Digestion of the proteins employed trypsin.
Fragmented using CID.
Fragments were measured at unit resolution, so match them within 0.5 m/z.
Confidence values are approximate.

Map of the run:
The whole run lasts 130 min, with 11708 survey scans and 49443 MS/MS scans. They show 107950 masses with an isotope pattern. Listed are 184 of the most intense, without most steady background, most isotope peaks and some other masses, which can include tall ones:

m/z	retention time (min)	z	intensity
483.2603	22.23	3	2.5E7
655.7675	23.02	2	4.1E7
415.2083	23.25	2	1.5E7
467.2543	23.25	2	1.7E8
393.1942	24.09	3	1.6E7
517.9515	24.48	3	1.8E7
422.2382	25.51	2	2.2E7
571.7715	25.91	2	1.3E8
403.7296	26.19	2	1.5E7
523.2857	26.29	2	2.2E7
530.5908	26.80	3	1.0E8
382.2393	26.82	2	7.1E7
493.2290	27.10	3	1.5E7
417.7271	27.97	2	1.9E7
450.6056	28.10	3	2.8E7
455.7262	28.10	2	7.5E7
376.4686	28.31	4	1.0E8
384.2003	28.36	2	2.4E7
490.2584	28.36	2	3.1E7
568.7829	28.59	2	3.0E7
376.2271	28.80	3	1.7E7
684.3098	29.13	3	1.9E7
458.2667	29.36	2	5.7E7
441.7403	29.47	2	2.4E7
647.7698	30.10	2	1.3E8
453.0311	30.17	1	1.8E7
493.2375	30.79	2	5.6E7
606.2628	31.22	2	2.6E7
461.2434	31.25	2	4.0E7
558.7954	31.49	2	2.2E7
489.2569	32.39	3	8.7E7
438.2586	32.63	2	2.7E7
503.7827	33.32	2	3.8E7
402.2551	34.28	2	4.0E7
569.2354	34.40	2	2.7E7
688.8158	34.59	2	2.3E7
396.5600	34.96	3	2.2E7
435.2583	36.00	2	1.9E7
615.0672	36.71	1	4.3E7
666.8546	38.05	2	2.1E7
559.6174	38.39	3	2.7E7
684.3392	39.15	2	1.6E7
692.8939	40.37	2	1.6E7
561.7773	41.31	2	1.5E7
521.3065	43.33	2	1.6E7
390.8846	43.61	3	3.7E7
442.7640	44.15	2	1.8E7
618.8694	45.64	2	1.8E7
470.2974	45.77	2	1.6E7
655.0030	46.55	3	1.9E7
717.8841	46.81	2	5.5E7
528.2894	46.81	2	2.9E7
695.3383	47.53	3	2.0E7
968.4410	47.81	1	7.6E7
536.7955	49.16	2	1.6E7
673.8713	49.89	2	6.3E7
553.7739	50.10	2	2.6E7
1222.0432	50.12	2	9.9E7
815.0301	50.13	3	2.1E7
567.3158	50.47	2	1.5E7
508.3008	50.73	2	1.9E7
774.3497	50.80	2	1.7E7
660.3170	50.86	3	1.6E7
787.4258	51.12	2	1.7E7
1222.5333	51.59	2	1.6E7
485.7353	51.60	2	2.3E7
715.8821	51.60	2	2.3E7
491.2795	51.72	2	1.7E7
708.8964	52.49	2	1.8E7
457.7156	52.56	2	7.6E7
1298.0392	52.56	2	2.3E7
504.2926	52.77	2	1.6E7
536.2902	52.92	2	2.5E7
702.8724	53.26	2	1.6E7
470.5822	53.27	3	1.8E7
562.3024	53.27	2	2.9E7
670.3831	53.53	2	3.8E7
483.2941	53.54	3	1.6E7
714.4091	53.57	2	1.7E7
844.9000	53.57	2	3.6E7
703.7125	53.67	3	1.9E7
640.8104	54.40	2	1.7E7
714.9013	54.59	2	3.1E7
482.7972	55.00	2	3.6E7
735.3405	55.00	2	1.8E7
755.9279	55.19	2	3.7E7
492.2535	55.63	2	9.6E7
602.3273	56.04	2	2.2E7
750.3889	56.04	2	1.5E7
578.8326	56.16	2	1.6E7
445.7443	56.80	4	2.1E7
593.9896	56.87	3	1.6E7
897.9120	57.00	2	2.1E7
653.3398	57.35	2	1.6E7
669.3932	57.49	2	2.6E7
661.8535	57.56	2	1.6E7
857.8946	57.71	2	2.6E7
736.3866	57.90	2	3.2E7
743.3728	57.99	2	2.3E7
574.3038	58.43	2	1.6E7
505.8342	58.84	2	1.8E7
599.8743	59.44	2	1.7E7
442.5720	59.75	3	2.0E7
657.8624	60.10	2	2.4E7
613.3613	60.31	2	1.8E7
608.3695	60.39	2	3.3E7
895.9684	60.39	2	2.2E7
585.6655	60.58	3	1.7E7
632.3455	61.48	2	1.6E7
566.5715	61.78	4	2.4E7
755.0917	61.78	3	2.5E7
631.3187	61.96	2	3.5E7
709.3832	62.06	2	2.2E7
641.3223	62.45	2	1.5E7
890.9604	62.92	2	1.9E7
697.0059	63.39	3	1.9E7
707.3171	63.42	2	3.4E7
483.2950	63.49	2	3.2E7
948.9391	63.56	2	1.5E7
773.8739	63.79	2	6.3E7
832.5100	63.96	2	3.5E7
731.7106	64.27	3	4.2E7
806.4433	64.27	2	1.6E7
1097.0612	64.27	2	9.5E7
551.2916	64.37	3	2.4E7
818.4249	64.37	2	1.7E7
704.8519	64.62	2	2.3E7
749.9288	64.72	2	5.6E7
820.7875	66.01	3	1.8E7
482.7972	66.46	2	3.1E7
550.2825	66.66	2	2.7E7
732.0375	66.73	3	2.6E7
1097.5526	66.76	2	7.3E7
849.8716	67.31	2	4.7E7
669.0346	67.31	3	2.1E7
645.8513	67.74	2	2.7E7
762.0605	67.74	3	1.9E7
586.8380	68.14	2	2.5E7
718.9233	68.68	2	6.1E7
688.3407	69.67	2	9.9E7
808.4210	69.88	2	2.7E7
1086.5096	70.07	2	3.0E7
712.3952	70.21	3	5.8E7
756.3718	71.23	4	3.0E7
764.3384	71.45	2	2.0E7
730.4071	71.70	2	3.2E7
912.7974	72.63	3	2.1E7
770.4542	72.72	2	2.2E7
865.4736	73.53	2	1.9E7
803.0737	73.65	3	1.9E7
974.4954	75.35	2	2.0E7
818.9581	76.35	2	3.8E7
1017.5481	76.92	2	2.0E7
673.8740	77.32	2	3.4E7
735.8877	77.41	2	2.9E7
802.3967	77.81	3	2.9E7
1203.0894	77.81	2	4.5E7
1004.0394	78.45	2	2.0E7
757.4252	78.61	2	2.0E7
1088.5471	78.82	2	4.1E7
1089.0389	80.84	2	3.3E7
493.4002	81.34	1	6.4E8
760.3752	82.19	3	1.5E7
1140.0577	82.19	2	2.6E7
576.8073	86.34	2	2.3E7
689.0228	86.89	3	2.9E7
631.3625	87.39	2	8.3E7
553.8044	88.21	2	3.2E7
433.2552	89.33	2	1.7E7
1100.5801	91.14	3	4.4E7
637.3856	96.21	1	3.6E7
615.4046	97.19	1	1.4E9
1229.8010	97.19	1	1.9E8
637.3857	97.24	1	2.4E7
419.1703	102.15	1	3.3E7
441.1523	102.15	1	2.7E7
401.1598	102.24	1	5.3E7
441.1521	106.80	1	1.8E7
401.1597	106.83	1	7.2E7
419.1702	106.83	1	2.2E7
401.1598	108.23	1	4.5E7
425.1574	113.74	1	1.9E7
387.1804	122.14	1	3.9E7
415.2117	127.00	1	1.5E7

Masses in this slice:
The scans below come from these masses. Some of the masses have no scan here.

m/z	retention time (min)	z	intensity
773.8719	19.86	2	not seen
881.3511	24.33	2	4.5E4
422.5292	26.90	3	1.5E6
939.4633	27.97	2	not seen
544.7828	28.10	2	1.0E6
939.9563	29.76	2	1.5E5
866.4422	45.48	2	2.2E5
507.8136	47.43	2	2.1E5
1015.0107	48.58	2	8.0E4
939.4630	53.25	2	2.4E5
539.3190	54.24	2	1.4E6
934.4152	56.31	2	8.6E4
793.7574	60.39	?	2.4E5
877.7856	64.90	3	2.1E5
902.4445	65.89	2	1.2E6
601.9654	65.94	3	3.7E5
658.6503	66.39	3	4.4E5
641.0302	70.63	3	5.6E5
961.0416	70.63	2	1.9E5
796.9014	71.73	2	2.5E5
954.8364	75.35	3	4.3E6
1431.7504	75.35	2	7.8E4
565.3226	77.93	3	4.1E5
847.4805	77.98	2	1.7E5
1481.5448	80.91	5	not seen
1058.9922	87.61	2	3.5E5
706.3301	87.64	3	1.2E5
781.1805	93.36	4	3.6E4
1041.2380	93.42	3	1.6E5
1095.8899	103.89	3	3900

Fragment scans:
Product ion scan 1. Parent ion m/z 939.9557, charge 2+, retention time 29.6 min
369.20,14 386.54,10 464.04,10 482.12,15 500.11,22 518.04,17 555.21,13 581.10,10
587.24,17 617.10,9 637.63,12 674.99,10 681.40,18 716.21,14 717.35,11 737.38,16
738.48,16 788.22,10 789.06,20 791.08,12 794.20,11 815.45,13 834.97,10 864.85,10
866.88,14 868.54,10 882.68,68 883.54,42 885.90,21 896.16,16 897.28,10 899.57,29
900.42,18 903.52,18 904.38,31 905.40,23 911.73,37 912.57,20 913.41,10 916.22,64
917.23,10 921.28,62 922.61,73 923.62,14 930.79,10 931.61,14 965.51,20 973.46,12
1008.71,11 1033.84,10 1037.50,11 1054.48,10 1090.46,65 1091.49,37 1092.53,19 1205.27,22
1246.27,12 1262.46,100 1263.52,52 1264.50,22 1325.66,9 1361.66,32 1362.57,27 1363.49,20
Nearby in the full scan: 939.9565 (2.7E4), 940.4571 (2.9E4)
What each peak is:
587.24	y5
716.21	y6 +E
1090.46	y10
1262.46	y12 +GD
1361.66	y13 +V
681.40	y13^2
882.68	y17^2
518.04	b5
617.10	b6 +V
500.11	b5-H2O
930.79	p-H2O^2
1091.49	y10+i
1263.52	y12+i
1362.57	y13+i
Candidate sequences:
#1 DSTTIVGDGSTQ[Deamidated]EAVNKR (fair, 75%)
#2 DSTTIVGDGSTQEAVN[Deamidated]KR (speculative, 15%)
Localization is not certain.

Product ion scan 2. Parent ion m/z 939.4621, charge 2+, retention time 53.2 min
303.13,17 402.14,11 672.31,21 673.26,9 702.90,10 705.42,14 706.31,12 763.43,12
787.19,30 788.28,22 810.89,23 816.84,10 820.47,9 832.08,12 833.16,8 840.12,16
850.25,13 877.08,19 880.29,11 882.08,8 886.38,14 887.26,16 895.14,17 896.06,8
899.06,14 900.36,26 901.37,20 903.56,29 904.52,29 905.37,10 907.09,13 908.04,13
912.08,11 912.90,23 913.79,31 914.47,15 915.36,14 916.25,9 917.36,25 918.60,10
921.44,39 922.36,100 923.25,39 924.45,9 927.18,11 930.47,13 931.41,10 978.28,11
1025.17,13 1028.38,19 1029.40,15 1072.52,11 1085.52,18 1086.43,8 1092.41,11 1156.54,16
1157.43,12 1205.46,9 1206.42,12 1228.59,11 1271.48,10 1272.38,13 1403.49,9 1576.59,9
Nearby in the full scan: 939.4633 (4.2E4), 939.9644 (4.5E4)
What each peak is:
303.13	y3 +GAR
402.14	y4 +V
672.31	y7 +GNV
787.19	y8 +D
900.36	y9 +I
1028.38	y10 +Q
1156.54	y12 +GA
1271.48	y13 +D
840.12	y16^2 +LYM
850.25	b8
978.28	b9 +Q
1206.42	b11 +ID
930.47	p-H2O^2
673.26	y7+i
1029.40	y10+i
1157.43	y12+i
Candidate sequences:
#1 AQLYMDGAQIDGNVVGAR (firm, 99%)

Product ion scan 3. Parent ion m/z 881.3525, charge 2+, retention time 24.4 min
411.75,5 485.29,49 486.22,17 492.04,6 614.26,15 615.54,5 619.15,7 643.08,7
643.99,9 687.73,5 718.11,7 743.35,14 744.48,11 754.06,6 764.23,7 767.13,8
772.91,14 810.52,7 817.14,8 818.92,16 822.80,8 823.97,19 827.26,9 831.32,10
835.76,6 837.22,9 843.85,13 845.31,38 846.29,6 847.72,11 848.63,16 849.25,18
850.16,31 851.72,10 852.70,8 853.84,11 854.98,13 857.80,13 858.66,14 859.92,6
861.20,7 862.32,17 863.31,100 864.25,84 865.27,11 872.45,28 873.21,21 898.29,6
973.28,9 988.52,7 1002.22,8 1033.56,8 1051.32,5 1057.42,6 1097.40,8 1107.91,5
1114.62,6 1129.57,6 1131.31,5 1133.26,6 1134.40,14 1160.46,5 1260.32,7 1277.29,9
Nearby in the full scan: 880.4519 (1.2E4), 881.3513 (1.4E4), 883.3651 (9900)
What each peak is:
485.29	y4
614.26	y5 +E
743.35	y6 +E
973.28	y8 +DD
1277.29	b11
643.08	b6-NH3
1002.22	b9-NH3
1131.31	b10-NH3
1260.32	b11-NH3
872.45	p-H2O^2
486.22	y4+i
Candidate sequences:
#1 QEGDDDEDDEEPIQK (good, 90%)

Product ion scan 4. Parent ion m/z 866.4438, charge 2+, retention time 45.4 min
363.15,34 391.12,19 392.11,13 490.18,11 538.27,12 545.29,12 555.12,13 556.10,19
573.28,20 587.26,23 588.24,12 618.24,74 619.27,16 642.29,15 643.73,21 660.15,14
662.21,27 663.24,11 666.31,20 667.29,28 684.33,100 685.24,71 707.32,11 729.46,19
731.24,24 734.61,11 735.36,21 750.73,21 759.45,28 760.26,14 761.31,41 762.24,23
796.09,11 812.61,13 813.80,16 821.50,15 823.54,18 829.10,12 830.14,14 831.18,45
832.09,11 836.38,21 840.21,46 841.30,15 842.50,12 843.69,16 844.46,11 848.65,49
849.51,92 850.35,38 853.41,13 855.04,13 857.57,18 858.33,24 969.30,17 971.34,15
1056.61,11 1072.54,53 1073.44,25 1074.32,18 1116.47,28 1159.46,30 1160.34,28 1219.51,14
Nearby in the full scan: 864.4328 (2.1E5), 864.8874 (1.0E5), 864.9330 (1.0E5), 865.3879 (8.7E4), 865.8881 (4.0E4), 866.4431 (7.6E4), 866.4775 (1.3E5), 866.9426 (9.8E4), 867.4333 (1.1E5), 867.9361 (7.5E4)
What each peak is:
662.21	y6
761.31	y7 +V
1072.54	y10 +PTI
1159.46	y11 +S
759.45	y15^2
573.28	b6
660.15	b7 +S
858.33	b9 +PT
971.34	b10 +I
555.12	b6-H2O
642.29	b7-H2O
545.29	a6
857.57	p-H2O^2
663.24	y6+i
762.24	y7+i
1073.44	y10+i
1160.34	y11+i
Candidate sequences:
#1 TLTAGESPTIVDTDVGR (good, 90%)

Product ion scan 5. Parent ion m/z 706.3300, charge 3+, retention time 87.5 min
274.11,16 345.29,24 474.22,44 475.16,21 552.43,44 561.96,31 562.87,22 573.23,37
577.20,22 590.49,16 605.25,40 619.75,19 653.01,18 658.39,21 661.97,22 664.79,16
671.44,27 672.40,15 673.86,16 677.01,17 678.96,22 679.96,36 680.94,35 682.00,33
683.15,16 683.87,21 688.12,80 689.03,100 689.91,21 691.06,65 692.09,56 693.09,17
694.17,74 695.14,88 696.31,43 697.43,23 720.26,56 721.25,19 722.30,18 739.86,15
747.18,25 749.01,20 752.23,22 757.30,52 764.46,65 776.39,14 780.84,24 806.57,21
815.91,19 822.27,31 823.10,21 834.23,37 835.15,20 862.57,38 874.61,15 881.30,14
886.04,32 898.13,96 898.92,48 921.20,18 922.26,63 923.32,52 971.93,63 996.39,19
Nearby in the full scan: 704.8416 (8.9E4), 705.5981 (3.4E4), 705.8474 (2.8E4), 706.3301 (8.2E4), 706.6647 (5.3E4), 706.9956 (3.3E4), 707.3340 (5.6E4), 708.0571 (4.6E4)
What each peak is:
274.11	y2 +VR
345.29	y3 +A
474.22	y4 +E
605.25	y5 +M
752.23	y6 +F
881.30	y7 +E
996.39	y8 +D
780.84	y13^2
834.23	b7
921.20	b8 +S
757.30	b13^2
822.27	b14^2 +M
922.26	b16^2 +EA
971.93	b17^2 +V
552.43	b10-H2O^2
835.15	b7+i
Candidate sequences:
#1 LEGEEYLSTVDEFMEAVR (good, 90%)

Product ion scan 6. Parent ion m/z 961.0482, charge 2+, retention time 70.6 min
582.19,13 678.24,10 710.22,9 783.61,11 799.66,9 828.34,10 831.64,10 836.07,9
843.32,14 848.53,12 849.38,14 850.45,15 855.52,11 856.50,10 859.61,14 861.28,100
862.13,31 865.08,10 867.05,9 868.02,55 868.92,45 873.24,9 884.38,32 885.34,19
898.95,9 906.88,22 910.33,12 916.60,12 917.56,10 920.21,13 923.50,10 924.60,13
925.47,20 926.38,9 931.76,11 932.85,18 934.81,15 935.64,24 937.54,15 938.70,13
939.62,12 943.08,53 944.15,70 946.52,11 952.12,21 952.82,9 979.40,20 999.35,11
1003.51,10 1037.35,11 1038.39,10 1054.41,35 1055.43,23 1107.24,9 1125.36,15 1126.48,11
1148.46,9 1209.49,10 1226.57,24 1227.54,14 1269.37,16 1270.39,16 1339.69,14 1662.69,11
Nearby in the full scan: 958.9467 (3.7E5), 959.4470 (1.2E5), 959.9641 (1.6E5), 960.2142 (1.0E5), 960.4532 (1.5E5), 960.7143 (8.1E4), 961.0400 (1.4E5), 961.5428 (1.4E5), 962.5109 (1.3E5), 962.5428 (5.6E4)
What each peak is:
884.38	y8
1054.41	y10 +GI
1125.36	y11 +A
1226.57	y12 +T
1339.69	y13 +L
783.61	y15^2 +LL
582.19	b5
924.60	b9
678.24	b6-NH3
849.38	b8-H2O
850.45	b8-NH3
952.12	p-H2O^2
885.34	y8+i
1055.43	y10+i
1126.48	y11+i
1227.54	y12+i
Candidate sequences:
#1 NLQLLLTAGIGSDHIDLK (good, 90%)

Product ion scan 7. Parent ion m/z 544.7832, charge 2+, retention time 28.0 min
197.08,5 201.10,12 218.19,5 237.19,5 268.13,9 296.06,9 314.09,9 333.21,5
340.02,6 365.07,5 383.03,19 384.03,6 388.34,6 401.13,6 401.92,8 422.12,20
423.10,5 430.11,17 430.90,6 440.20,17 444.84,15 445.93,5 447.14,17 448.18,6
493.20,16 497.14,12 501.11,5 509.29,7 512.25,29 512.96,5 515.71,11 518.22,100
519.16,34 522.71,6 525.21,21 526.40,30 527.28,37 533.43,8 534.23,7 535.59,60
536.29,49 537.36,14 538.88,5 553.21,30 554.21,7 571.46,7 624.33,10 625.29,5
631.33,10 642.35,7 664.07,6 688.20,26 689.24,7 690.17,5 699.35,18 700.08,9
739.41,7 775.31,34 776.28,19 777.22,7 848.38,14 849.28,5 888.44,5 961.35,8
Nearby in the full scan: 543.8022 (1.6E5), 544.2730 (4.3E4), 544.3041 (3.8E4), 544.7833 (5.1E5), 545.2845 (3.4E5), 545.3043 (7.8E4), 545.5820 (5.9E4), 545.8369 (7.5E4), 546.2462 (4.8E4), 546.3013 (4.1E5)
What each peak is:
218.19	y2 +AK
333.21	y3 +D
447.14	y4 +N
518.22	y5 +A
631.33	y6 +I
688.20	y7 +G
775.31	y8 +S
888.44	y9 +I
444.84	y9^2
314.09	b3 +EAI
401.13	b4 +S
642.35	b7 +GIA
430.11	y4-NH3
501.11	y5-NH3
296.06	b3-H2O
383.03	b4-H2O
440.20	b5-H2O
553.21	b6-H2O
624.33	b7-H2O
201.10	b2 or y2-NH3
535.59	p-H2O^2
384.03	b4-H2O+i
448.18	y4+i
519.16	y5+i
554.21	b6-H2O+i
625.29	b7-H2O+i
689.24	y7+i
776.28	y8+i
Candidate sequences:
#1 EAISGIANDAK (firm, 99%)

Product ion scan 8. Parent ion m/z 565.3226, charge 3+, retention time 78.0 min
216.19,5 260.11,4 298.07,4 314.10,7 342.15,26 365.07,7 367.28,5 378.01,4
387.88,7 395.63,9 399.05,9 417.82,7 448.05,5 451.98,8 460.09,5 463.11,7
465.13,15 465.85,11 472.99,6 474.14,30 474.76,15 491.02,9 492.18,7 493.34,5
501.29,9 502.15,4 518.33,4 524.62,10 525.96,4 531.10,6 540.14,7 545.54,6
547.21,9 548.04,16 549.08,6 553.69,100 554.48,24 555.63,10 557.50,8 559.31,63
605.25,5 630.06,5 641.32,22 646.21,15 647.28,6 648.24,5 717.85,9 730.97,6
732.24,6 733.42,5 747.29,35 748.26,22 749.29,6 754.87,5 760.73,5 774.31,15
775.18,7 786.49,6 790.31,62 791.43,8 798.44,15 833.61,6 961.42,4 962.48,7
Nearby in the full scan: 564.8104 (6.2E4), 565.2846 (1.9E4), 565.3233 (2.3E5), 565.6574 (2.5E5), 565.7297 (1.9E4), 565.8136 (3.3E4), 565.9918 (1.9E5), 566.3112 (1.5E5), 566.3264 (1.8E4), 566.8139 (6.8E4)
What each peak is:
260.11	y2 +LK
559.31	y4 +WL
646.21	y5 +S
747.29	y6 +T
961.42	y8 +TL
216.19	b2 +SK
605.25	b5 +FEI
417.82	b7^2 +QT
474.76	b8^2 +L
524.62	b9^2 +T
717.85	b12^2 +SWL
774.31	b13^2 +L
465.13	b8-H2O^2
647.28	y5+i
748.26	y6+i
Candidate sequences:
#1 SKFEIQTLTSWLLK (firm, 99%)

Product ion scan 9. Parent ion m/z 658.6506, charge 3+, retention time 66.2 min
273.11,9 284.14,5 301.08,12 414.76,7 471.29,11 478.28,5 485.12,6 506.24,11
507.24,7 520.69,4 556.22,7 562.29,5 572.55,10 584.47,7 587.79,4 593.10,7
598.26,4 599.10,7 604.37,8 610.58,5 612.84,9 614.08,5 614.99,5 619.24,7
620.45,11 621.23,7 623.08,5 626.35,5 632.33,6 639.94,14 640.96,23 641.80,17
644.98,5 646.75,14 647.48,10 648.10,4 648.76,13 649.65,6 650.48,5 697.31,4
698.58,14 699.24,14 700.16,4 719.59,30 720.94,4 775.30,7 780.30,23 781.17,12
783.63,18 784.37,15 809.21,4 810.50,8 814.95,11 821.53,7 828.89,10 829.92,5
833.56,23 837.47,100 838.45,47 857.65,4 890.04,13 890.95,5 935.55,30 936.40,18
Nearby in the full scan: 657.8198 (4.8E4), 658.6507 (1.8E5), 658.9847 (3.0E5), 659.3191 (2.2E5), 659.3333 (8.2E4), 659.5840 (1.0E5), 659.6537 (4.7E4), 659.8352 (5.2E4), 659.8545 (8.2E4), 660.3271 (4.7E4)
What each peak is:
562.29	y5
699.24	y6 +H
556.22	y10^2
612.84	y11^2 +L
648.76	y12^2 +A
780.30	y14^2 +YT
837.47	y15^2 +N
301.08	b2 +NW
821.53	b14^2
284.14	b2-NH3
273.11	a2
700.16	y6+i
Candidate sequences:
#1 NWNYTALVEAIHNDEGK (firm, 99%)

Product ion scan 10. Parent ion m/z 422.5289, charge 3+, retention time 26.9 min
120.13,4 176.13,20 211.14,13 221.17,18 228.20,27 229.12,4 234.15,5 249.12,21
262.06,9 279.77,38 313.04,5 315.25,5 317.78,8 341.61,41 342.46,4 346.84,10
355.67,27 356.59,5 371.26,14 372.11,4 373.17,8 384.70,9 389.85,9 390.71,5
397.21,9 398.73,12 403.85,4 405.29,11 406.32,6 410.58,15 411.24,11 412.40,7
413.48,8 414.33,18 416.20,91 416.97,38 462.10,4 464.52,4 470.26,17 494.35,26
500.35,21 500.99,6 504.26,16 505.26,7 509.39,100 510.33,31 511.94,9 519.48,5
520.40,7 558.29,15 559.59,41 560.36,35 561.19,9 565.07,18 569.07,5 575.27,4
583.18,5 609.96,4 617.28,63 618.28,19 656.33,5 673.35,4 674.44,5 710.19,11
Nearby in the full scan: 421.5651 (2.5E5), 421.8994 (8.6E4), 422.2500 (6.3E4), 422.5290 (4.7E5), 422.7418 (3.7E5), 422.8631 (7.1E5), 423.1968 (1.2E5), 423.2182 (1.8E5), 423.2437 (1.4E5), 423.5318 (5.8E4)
What each peak is:
234.15	y2 +SK
371.26	y3 +H
470.26	y4 +V
656.33	y5 +W
509.39	y8^2 +C[Carbamidomethyl]NS
559.59	y9^2 +T
249.12	b2 +FT
398.73	b6^2
389.85	b6-H2O^2
221.17	a2
Candidate sequences:
#1 FTC[Carbamidomethyl]NSWVHSK (firm, 99%)

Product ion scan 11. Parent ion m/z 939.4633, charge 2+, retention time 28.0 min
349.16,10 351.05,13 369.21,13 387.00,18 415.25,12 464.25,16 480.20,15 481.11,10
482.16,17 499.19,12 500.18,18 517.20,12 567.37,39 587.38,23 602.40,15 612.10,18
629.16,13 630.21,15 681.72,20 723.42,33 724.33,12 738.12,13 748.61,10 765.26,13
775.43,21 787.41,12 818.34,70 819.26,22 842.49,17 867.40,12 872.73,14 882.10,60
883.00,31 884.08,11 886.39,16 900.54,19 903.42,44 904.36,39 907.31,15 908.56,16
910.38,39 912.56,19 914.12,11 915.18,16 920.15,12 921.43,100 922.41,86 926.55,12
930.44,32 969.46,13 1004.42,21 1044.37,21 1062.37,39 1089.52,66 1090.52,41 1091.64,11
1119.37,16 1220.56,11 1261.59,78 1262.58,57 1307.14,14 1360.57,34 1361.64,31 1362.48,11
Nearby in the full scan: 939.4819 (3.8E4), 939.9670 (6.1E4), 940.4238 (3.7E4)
What each peak is:
587.38	y5
1089.52	y10
1261.59	y12 +GD
1360.57	y13 +V
882.10	y17^2
499.19	y4-NH3
387.00	b4-H2O
500.18	b5-H2O
930.44	p-H2O^2
1090.52	y10+i
1262.58	y12+i
1361.64	y13+i
Candidate sequences:
#1 DSTTIVGDGSTQEAVNKR (good, 90%)

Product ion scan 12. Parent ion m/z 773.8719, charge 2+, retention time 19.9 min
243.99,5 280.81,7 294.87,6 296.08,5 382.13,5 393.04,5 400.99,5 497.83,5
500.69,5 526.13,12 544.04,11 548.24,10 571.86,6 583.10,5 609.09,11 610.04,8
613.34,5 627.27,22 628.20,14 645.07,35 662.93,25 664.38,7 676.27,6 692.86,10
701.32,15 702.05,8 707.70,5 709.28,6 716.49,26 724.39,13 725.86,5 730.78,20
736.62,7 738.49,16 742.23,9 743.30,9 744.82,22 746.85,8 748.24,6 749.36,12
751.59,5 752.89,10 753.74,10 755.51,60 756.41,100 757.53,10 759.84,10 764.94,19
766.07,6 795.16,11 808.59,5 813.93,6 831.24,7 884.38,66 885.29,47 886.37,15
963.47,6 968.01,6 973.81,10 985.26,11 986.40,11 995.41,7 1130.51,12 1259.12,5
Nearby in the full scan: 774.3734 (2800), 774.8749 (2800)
What each peak is:
548.24	y6
884.38	y10
985.26	y11 +T
662.93	b8
759.84	b9 +P
831.24	b10 +A
544.04	b7-H2O
645.07	b8-H2O
764.94	p-H2O^2
885.29	y10+i
Candidate sequences:
#1 GSSGEGSTPAPASATAAK (good, 85%)

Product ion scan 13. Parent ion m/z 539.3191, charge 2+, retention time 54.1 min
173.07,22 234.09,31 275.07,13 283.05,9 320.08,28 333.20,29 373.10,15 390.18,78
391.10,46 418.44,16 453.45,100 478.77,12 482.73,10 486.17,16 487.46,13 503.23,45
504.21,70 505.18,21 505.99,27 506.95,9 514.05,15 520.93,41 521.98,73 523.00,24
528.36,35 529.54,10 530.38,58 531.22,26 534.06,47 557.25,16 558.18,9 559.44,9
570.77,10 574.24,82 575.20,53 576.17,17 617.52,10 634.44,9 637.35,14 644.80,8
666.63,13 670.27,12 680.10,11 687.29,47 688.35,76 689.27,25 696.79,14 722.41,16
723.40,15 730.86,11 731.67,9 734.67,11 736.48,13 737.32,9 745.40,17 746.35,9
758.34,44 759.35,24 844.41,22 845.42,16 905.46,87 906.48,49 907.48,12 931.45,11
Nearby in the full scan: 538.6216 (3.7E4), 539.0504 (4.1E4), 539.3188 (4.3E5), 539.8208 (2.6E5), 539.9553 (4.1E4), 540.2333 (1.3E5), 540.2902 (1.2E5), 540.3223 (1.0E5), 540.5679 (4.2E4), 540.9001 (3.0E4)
What each peak is:
234.09	y2 +SK
333.20	y3 +V
390.18	y4 +G
503.23	y5 +L
574.24	y6 +A
687.29	y7 +L
758.34	y8 +A
905.46	y9 +F
453.45	y9^2
173.07	b2 +TA
320.08	b3 +F
504.21	b5 +AL
688.35	b7 +AL
745.40	b8 +G
844.41	b9 +V
931.45	b10 +S
670.27	b7-H2O
373.10	b4-H2O or y4-NH3
486.17	b5-H2O or y5-NH3
557.25	b6-H2O or y6-NH3
530.38	p-H2O^2
505.18	b5+i
689.27	b7+i
746.35	b8+i
759.35	y8+i
906.48	y9+i
Candidate sequences:
#1 TAFALALGVSK (firm, 99%)

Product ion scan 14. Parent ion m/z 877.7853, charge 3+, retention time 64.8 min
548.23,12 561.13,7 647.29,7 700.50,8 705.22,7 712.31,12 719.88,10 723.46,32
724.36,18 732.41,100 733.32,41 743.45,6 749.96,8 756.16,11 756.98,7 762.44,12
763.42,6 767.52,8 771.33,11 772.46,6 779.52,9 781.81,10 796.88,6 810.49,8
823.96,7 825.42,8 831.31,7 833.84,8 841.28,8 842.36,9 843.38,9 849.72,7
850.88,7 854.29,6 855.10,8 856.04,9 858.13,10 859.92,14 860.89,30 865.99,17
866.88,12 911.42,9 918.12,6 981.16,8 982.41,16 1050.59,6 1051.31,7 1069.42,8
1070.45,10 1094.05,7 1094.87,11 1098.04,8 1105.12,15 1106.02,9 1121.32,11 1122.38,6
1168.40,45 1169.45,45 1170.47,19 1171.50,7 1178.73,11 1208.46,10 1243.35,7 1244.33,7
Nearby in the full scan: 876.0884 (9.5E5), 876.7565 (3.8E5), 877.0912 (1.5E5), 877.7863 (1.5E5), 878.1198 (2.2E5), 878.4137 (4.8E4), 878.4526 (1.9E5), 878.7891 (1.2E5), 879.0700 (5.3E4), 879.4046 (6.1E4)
What each peak is:
779.52	y6
732.41	y13^2
781.81	y14^2 +V
911.42	y16^2 +EE
1168.40	b10
1105.12	b20^2
1178.73	b21^2 +F
1243.35	b22^2 +E
723.46	y13-H2O^2
Candidate sequences:
#1 VIEEVLKEEVPEGAQTTENLFEK (good, 90%)

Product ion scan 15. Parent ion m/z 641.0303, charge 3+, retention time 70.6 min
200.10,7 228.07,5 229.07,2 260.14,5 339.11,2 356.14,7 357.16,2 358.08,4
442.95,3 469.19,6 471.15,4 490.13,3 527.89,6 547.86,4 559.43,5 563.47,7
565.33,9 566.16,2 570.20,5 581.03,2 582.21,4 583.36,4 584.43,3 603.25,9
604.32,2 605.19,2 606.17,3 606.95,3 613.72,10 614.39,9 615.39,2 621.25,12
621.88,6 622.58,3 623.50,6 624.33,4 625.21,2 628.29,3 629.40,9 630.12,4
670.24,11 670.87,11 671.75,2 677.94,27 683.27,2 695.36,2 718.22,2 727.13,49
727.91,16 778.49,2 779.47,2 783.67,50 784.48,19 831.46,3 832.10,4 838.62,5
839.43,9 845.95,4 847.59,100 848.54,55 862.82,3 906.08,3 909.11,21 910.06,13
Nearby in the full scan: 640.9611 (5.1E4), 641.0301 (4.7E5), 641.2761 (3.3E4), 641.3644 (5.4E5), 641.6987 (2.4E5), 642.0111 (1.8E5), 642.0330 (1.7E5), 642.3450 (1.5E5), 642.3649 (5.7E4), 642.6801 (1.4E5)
What each peak is:
260.14	y2 +LK
527.89	y10^2
563.47	y11^2 +A
613.72	y12^2 +T
670.24	y13^2 +L
727.13	y14^2 +L
783.67	y15^2 +L
847.59	y16^2 +Q
603.25	y17^3 +L
228.07	b2 +NL
356.14	b3 +Q
469.19	b4 +L
695.36	b6 +LL
831.46	b16^2
778.49	b7-H2O
200.10	a2
565.33	b5-NH3 or y16^3
357.16	b3+i
Candidate sequences:
#1 NLQLLLTAGIGSDHIDLK (firm, 99%)

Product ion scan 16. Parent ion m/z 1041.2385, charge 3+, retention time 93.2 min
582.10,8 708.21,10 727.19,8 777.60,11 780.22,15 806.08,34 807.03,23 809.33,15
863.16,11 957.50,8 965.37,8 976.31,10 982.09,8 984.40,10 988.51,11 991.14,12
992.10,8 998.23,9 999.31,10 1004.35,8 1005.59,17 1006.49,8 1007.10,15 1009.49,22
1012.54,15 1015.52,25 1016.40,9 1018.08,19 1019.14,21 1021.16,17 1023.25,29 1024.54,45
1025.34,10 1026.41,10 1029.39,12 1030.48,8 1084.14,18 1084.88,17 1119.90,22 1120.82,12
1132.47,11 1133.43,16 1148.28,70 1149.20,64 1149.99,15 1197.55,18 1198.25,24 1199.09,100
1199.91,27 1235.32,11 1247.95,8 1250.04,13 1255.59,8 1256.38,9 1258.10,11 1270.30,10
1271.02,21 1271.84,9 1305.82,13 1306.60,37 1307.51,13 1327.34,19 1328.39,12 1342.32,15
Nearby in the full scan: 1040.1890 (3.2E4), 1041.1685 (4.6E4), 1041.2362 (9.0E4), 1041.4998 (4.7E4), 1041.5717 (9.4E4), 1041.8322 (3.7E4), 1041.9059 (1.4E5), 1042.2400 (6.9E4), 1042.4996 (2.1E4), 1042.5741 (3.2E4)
What each peak is:
1029.39	y9
777.60	y15^2
806.08	y16^2 +G
1004.35	y20^2
1084.14	y21^2 +C[Carbamidomethyl]
1119.90	y22^2 +A
1148.28	y23^2 +G
1199.09	y24^2 +T
1305.82	y26^2 +TL
1012.54	y9-NH3
1030.48	y9+i
Candidate sequences:
#1 IVDLATLTGAC[Carbamidomethyl]VIALGPSIAGVFTPHDTLAK (good, 90%)

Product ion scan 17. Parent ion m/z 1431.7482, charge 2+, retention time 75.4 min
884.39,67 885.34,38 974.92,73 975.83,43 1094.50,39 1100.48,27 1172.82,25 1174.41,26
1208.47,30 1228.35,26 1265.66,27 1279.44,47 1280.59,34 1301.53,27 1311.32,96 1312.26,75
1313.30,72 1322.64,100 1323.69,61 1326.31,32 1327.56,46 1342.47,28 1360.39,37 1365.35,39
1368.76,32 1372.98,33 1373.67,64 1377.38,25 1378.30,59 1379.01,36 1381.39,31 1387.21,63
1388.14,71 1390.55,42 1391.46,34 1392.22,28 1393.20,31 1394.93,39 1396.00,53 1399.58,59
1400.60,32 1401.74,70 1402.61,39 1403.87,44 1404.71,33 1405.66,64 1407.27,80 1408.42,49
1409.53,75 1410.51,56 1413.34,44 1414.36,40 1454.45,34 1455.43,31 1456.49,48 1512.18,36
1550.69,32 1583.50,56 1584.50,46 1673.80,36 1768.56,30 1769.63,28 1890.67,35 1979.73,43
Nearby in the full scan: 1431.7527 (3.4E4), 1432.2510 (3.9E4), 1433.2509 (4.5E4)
What each peak is:
884.39	y9
1094.50	y11 +PL
1279.44	y13 +GK
1228.35	b13
1454.45	b15 +LL
1583.50	b16 +E
1768.56	b18 +GK
1172.82	b24^2
1208.47	b25^2 +A
1322.64	y27^2 or b27^2
885.34	y9+i
1280.59	y13+i
1455.43	b15+i
1584.50	b16+i
1769.63	b18+i
Candidate sequences:
#1 MSHISTGGGASLELLEGKPLPGVLALDEA (good, 90%)

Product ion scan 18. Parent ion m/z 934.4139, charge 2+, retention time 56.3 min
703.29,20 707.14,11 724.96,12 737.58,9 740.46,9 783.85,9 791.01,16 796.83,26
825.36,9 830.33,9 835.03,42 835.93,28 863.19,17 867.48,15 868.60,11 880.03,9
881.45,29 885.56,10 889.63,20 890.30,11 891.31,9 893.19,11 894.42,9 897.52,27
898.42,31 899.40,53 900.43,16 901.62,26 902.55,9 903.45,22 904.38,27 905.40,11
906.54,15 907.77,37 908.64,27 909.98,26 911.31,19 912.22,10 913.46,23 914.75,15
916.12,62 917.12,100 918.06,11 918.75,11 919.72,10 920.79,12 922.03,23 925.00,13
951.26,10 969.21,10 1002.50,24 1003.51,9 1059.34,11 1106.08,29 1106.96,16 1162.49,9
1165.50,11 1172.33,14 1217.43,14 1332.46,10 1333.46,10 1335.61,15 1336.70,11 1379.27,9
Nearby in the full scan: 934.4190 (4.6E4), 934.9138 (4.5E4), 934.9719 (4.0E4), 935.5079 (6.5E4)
What each peak is:
703.29	y6
899.40	y8 +PV
1059.34	y9 +C[Carbamidomethyl]
1217.43	y11 +GT
1332.46	y12 +N[Deamidated]
740.46	y13^2 +F
969.21	b8
1165.50	b10 +PV
951.26	b8-H2O
900.43	y8+i
1333.46	y12+i
Candidate sequences:
#1 LC[Carbamidomethyl]DFN[Deamidated]GTC[Carbamidomethyl]PVNVDDLK (fair, 75%)

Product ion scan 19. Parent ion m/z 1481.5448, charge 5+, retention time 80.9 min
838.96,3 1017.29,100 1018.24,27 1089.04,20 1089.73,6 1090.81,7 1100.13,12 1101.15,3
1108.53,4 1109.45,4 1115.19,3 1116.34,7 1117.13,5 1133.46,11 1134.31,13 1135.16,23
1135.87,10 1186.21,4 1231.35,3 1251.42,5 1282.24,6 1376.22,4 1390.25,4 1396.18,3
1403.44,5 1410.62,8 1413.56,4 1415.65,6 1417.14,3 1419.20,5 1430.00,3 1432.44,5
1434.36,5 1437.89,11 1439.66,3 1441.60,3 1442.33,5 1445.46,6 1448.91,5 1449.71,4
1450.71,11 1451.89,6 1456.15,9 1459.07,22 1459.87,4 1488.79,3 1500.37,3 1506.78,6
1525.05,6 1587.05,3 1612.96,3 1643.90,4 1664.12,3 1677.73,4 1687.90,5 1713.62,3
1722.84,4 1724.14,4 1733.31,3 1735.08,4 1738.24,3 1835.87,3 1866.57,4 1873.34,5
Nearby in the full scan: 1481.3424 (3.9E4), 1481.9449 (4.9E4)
What each peak is: -
Candidate sequences: unknown

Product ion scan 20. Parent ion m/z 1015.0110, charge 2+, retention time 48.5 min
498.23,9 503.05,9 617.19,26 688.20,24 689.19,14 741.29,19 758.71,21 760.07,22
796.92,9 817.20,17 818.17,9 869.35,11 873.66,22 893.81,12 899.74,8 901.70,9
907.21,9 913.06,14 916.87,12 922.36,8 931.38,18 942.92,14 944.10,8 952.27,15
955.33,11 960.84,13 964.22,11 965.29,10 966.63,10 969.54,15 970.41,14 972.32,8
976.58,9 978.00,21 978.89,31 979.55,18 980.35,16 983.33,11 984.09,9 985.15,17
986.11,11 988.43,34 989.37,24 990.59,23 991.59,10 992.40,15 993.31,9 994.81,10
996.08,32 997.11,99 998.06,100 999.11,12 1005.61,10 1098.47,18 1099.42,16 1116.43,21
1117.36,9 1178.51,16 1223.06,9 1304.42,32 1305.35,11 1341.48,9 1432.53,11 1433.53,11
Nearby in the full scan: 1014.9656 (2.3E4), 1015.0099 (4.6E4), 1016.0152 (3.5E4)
What each peak is:
503.05	y4
617.19	y5 +N
688.20	y6 +A
817.20	y7 +E
931.38	y8 +N
1116.43	y10 +NA
1304.42	y12 +GM
1432.53	y13 +Q
498.23	b5
1098.47	b11
1341.48	b13 +NE
818.17	y7+i
1117.36	y10+i
1305.35	y12+i
1433.53	y13+i
Candidate sequences:
#1 ILTAVVQGMNANEANNDVR (firm, 99%)

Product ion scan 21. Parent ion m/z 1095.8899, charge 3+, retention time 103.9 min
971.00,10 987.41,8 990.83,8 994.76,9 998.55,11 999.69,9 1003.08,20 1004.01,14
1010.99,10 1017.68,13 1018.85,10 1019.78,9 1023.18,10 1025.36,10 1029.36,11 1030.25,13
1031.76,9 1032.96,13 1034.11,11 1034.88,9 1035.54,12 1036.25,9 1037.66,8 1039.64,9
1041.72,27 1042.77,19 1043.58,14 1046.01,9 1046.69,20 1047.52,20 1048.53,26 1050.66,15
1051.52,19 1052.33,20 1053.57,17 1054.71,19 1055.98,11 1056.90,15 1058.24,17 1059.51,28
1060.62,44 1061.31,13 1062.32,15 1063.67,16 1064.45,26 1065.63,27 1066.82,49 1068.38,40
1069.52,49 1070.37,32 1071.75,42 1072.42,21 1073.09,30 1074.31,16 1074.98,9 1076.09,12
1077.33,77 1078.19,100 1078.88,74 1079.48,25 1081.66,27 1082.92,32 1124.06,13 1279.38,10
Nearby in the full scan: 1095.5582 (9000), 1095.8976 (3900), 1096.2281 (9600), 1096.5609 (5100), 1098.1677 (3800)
What each peak is: -
Candidate sequences: none found

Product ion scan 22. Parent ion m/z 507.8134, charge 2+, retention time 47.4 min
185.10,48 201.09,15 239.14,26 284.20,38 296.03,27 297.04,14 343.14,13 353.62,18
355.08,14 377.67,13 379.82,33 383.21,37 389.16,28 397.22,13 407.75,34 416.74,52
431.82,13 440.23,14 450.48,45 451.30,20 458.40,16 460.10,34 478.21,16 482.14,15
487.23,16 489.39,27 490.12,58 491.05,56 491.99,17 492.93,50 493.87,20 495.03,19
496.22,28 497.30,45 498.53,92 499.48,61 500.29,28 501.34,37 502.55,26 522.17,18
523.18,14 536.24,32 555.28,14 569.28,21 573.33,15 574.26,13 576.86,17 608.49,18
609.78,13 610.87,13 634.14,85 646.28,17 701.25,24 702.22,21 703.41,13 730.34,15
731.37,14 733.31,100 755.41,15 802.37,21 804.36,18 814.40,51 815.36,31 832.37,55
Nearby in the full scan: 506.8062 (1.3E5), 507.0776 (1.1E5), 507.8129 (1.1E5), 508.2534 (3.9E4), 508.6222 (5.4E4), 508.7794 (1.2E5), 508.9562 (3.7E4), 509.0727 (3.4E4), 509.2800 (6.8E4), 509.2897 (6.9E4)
What each peak is:
389.16	y3 +EIK
460.10	y4 +A
573.33	y5 +L
701.25	y6 +Q
814.40	y7 +L
407.75	y7^2
458.40	y8^2 +T
201.09	b2 +VT
555.28	b5 +LQL
755.41	b7 +AE
296.03	b3-H2O
498.53	p-H2O^2
815.36	y7+i
Candidate sequences:
#1 VTLQLAEIK (firm, 99%)

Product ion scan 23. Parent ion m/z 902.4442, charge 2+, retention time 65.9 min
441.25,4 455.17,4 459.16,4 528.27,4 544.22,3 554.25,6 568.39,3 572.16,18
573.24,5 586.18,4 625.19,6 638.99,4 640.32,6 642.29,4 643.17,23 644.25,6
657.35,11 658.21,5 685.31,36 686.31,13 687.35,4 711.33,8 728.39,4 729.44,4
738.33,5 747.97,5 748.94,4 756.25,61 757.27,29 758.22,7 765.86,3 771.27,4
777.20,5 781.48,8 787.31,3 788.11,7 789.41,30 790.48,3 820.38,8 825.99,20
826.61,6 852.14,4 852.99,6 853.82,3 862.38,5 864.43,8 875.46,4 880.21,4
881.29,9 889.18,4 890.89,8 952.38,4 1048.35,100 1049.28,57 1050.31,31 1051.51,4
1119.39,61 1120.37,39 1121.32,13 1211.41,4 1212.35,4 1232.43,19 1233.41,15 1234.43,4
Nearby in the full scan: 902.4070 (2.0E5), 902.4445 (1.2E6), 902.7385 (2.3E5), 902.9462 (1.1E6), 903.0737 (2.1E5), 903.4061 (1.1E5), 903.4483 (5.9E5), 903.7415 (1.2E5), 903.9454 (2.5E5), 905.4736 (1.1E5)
What each peak is:
852.14	y7
1048.35	y9 +PV
1119.39	y10 +A
1232.43	y11 +I
459.16	b4
572.16	b5 +L
685.31	b6 +I
756.25	b7 +A
952.38	b9 +PV
441.25	b4-H2O
554.25	b5-H2O
738.33	b7-H2O
544.22	a5
657.35	a6
728.39	a7
573.24	b5+i
686.31	b6+i
757.27	b7+i
1049.28	y9+i
1120.37	y10+i
1233.41	y11+i
Candidate sequences:
#1 MVVELIAPVAC[Carbamidomethyl]EEGMR (firm, 99%)

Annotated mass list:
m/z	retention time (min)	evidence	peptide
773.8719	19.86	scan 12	GSSGEGSTPAPASATAAK
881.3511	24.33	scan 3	QEGDDDEDDEEPIQK
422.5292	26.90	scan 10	FTC[Carbamidomethyl]NSWVHSK
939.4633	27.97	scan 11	DSTTIVGDGSTQEAVNKR
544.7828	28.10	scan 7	EAISGIANDAK
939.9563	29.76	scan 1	DSTTIVGDGSTQ[Deamidated]EAVNKR (site uncertain)
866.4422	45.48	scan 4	TLTAGESPTIVDTDVGR
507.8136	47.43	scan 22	VTLQLAEIK
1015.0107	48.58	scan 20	ILTAVVQGMNANEANNDVR
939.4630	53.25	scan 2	AQLYMDGAQIDGNVVGAR
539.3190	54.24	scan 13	TAFALALGVSK
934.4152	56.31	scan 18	LC[Carbamidomethyl]DFN[Deamidated]GTC[Carbamidomethyl]PVNVDDLK (uncertain)
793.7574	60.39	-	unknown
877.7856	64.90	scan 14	VIEEVLKEEVPEGAQTTENLFEK
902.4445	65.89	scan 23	MVVELIAPVAC[Carbamidomethyl]EEGMR
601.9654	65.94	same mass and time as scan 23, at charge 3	MVVELIAPVAC[Carbamidomethyl]EEGMR
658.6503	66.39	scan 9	NWNYTALVEAIHNDEGK
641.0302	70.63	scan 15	NLQLLLTAGIGSDHIDLK
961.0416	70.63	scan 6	NLQLLLTAGIGSDHIDLK
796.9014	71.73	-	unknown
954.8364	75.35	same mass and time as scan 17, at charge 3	MSHISTGGGASLELLEGKPLPGVLALDEA
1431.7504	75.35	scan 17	MSHISTGGGASLELLEGKPLPGVLALDEA
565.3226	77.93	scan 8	SKFEIQTLTSWLLK
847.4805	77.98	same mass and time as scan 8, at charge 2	SKFEIQTLTSWLLK
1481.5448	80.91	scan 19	unknown
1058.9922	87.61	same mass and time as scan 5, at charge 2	LEGEEYLSTVDEFMEAVR
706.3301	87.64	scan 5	LEGEEYLSTVDEFMEAVR
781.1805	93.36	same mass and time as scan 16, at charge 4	IVDLATLTGAC[Carbamidomethyl]VIALGPSIAGVFTPHDTLAK
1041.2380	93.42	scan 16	IVDLATLTGAC[Carbamidomethyl]VIALGPSIAGVFTPHDTLAK
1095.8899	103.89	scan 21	unknown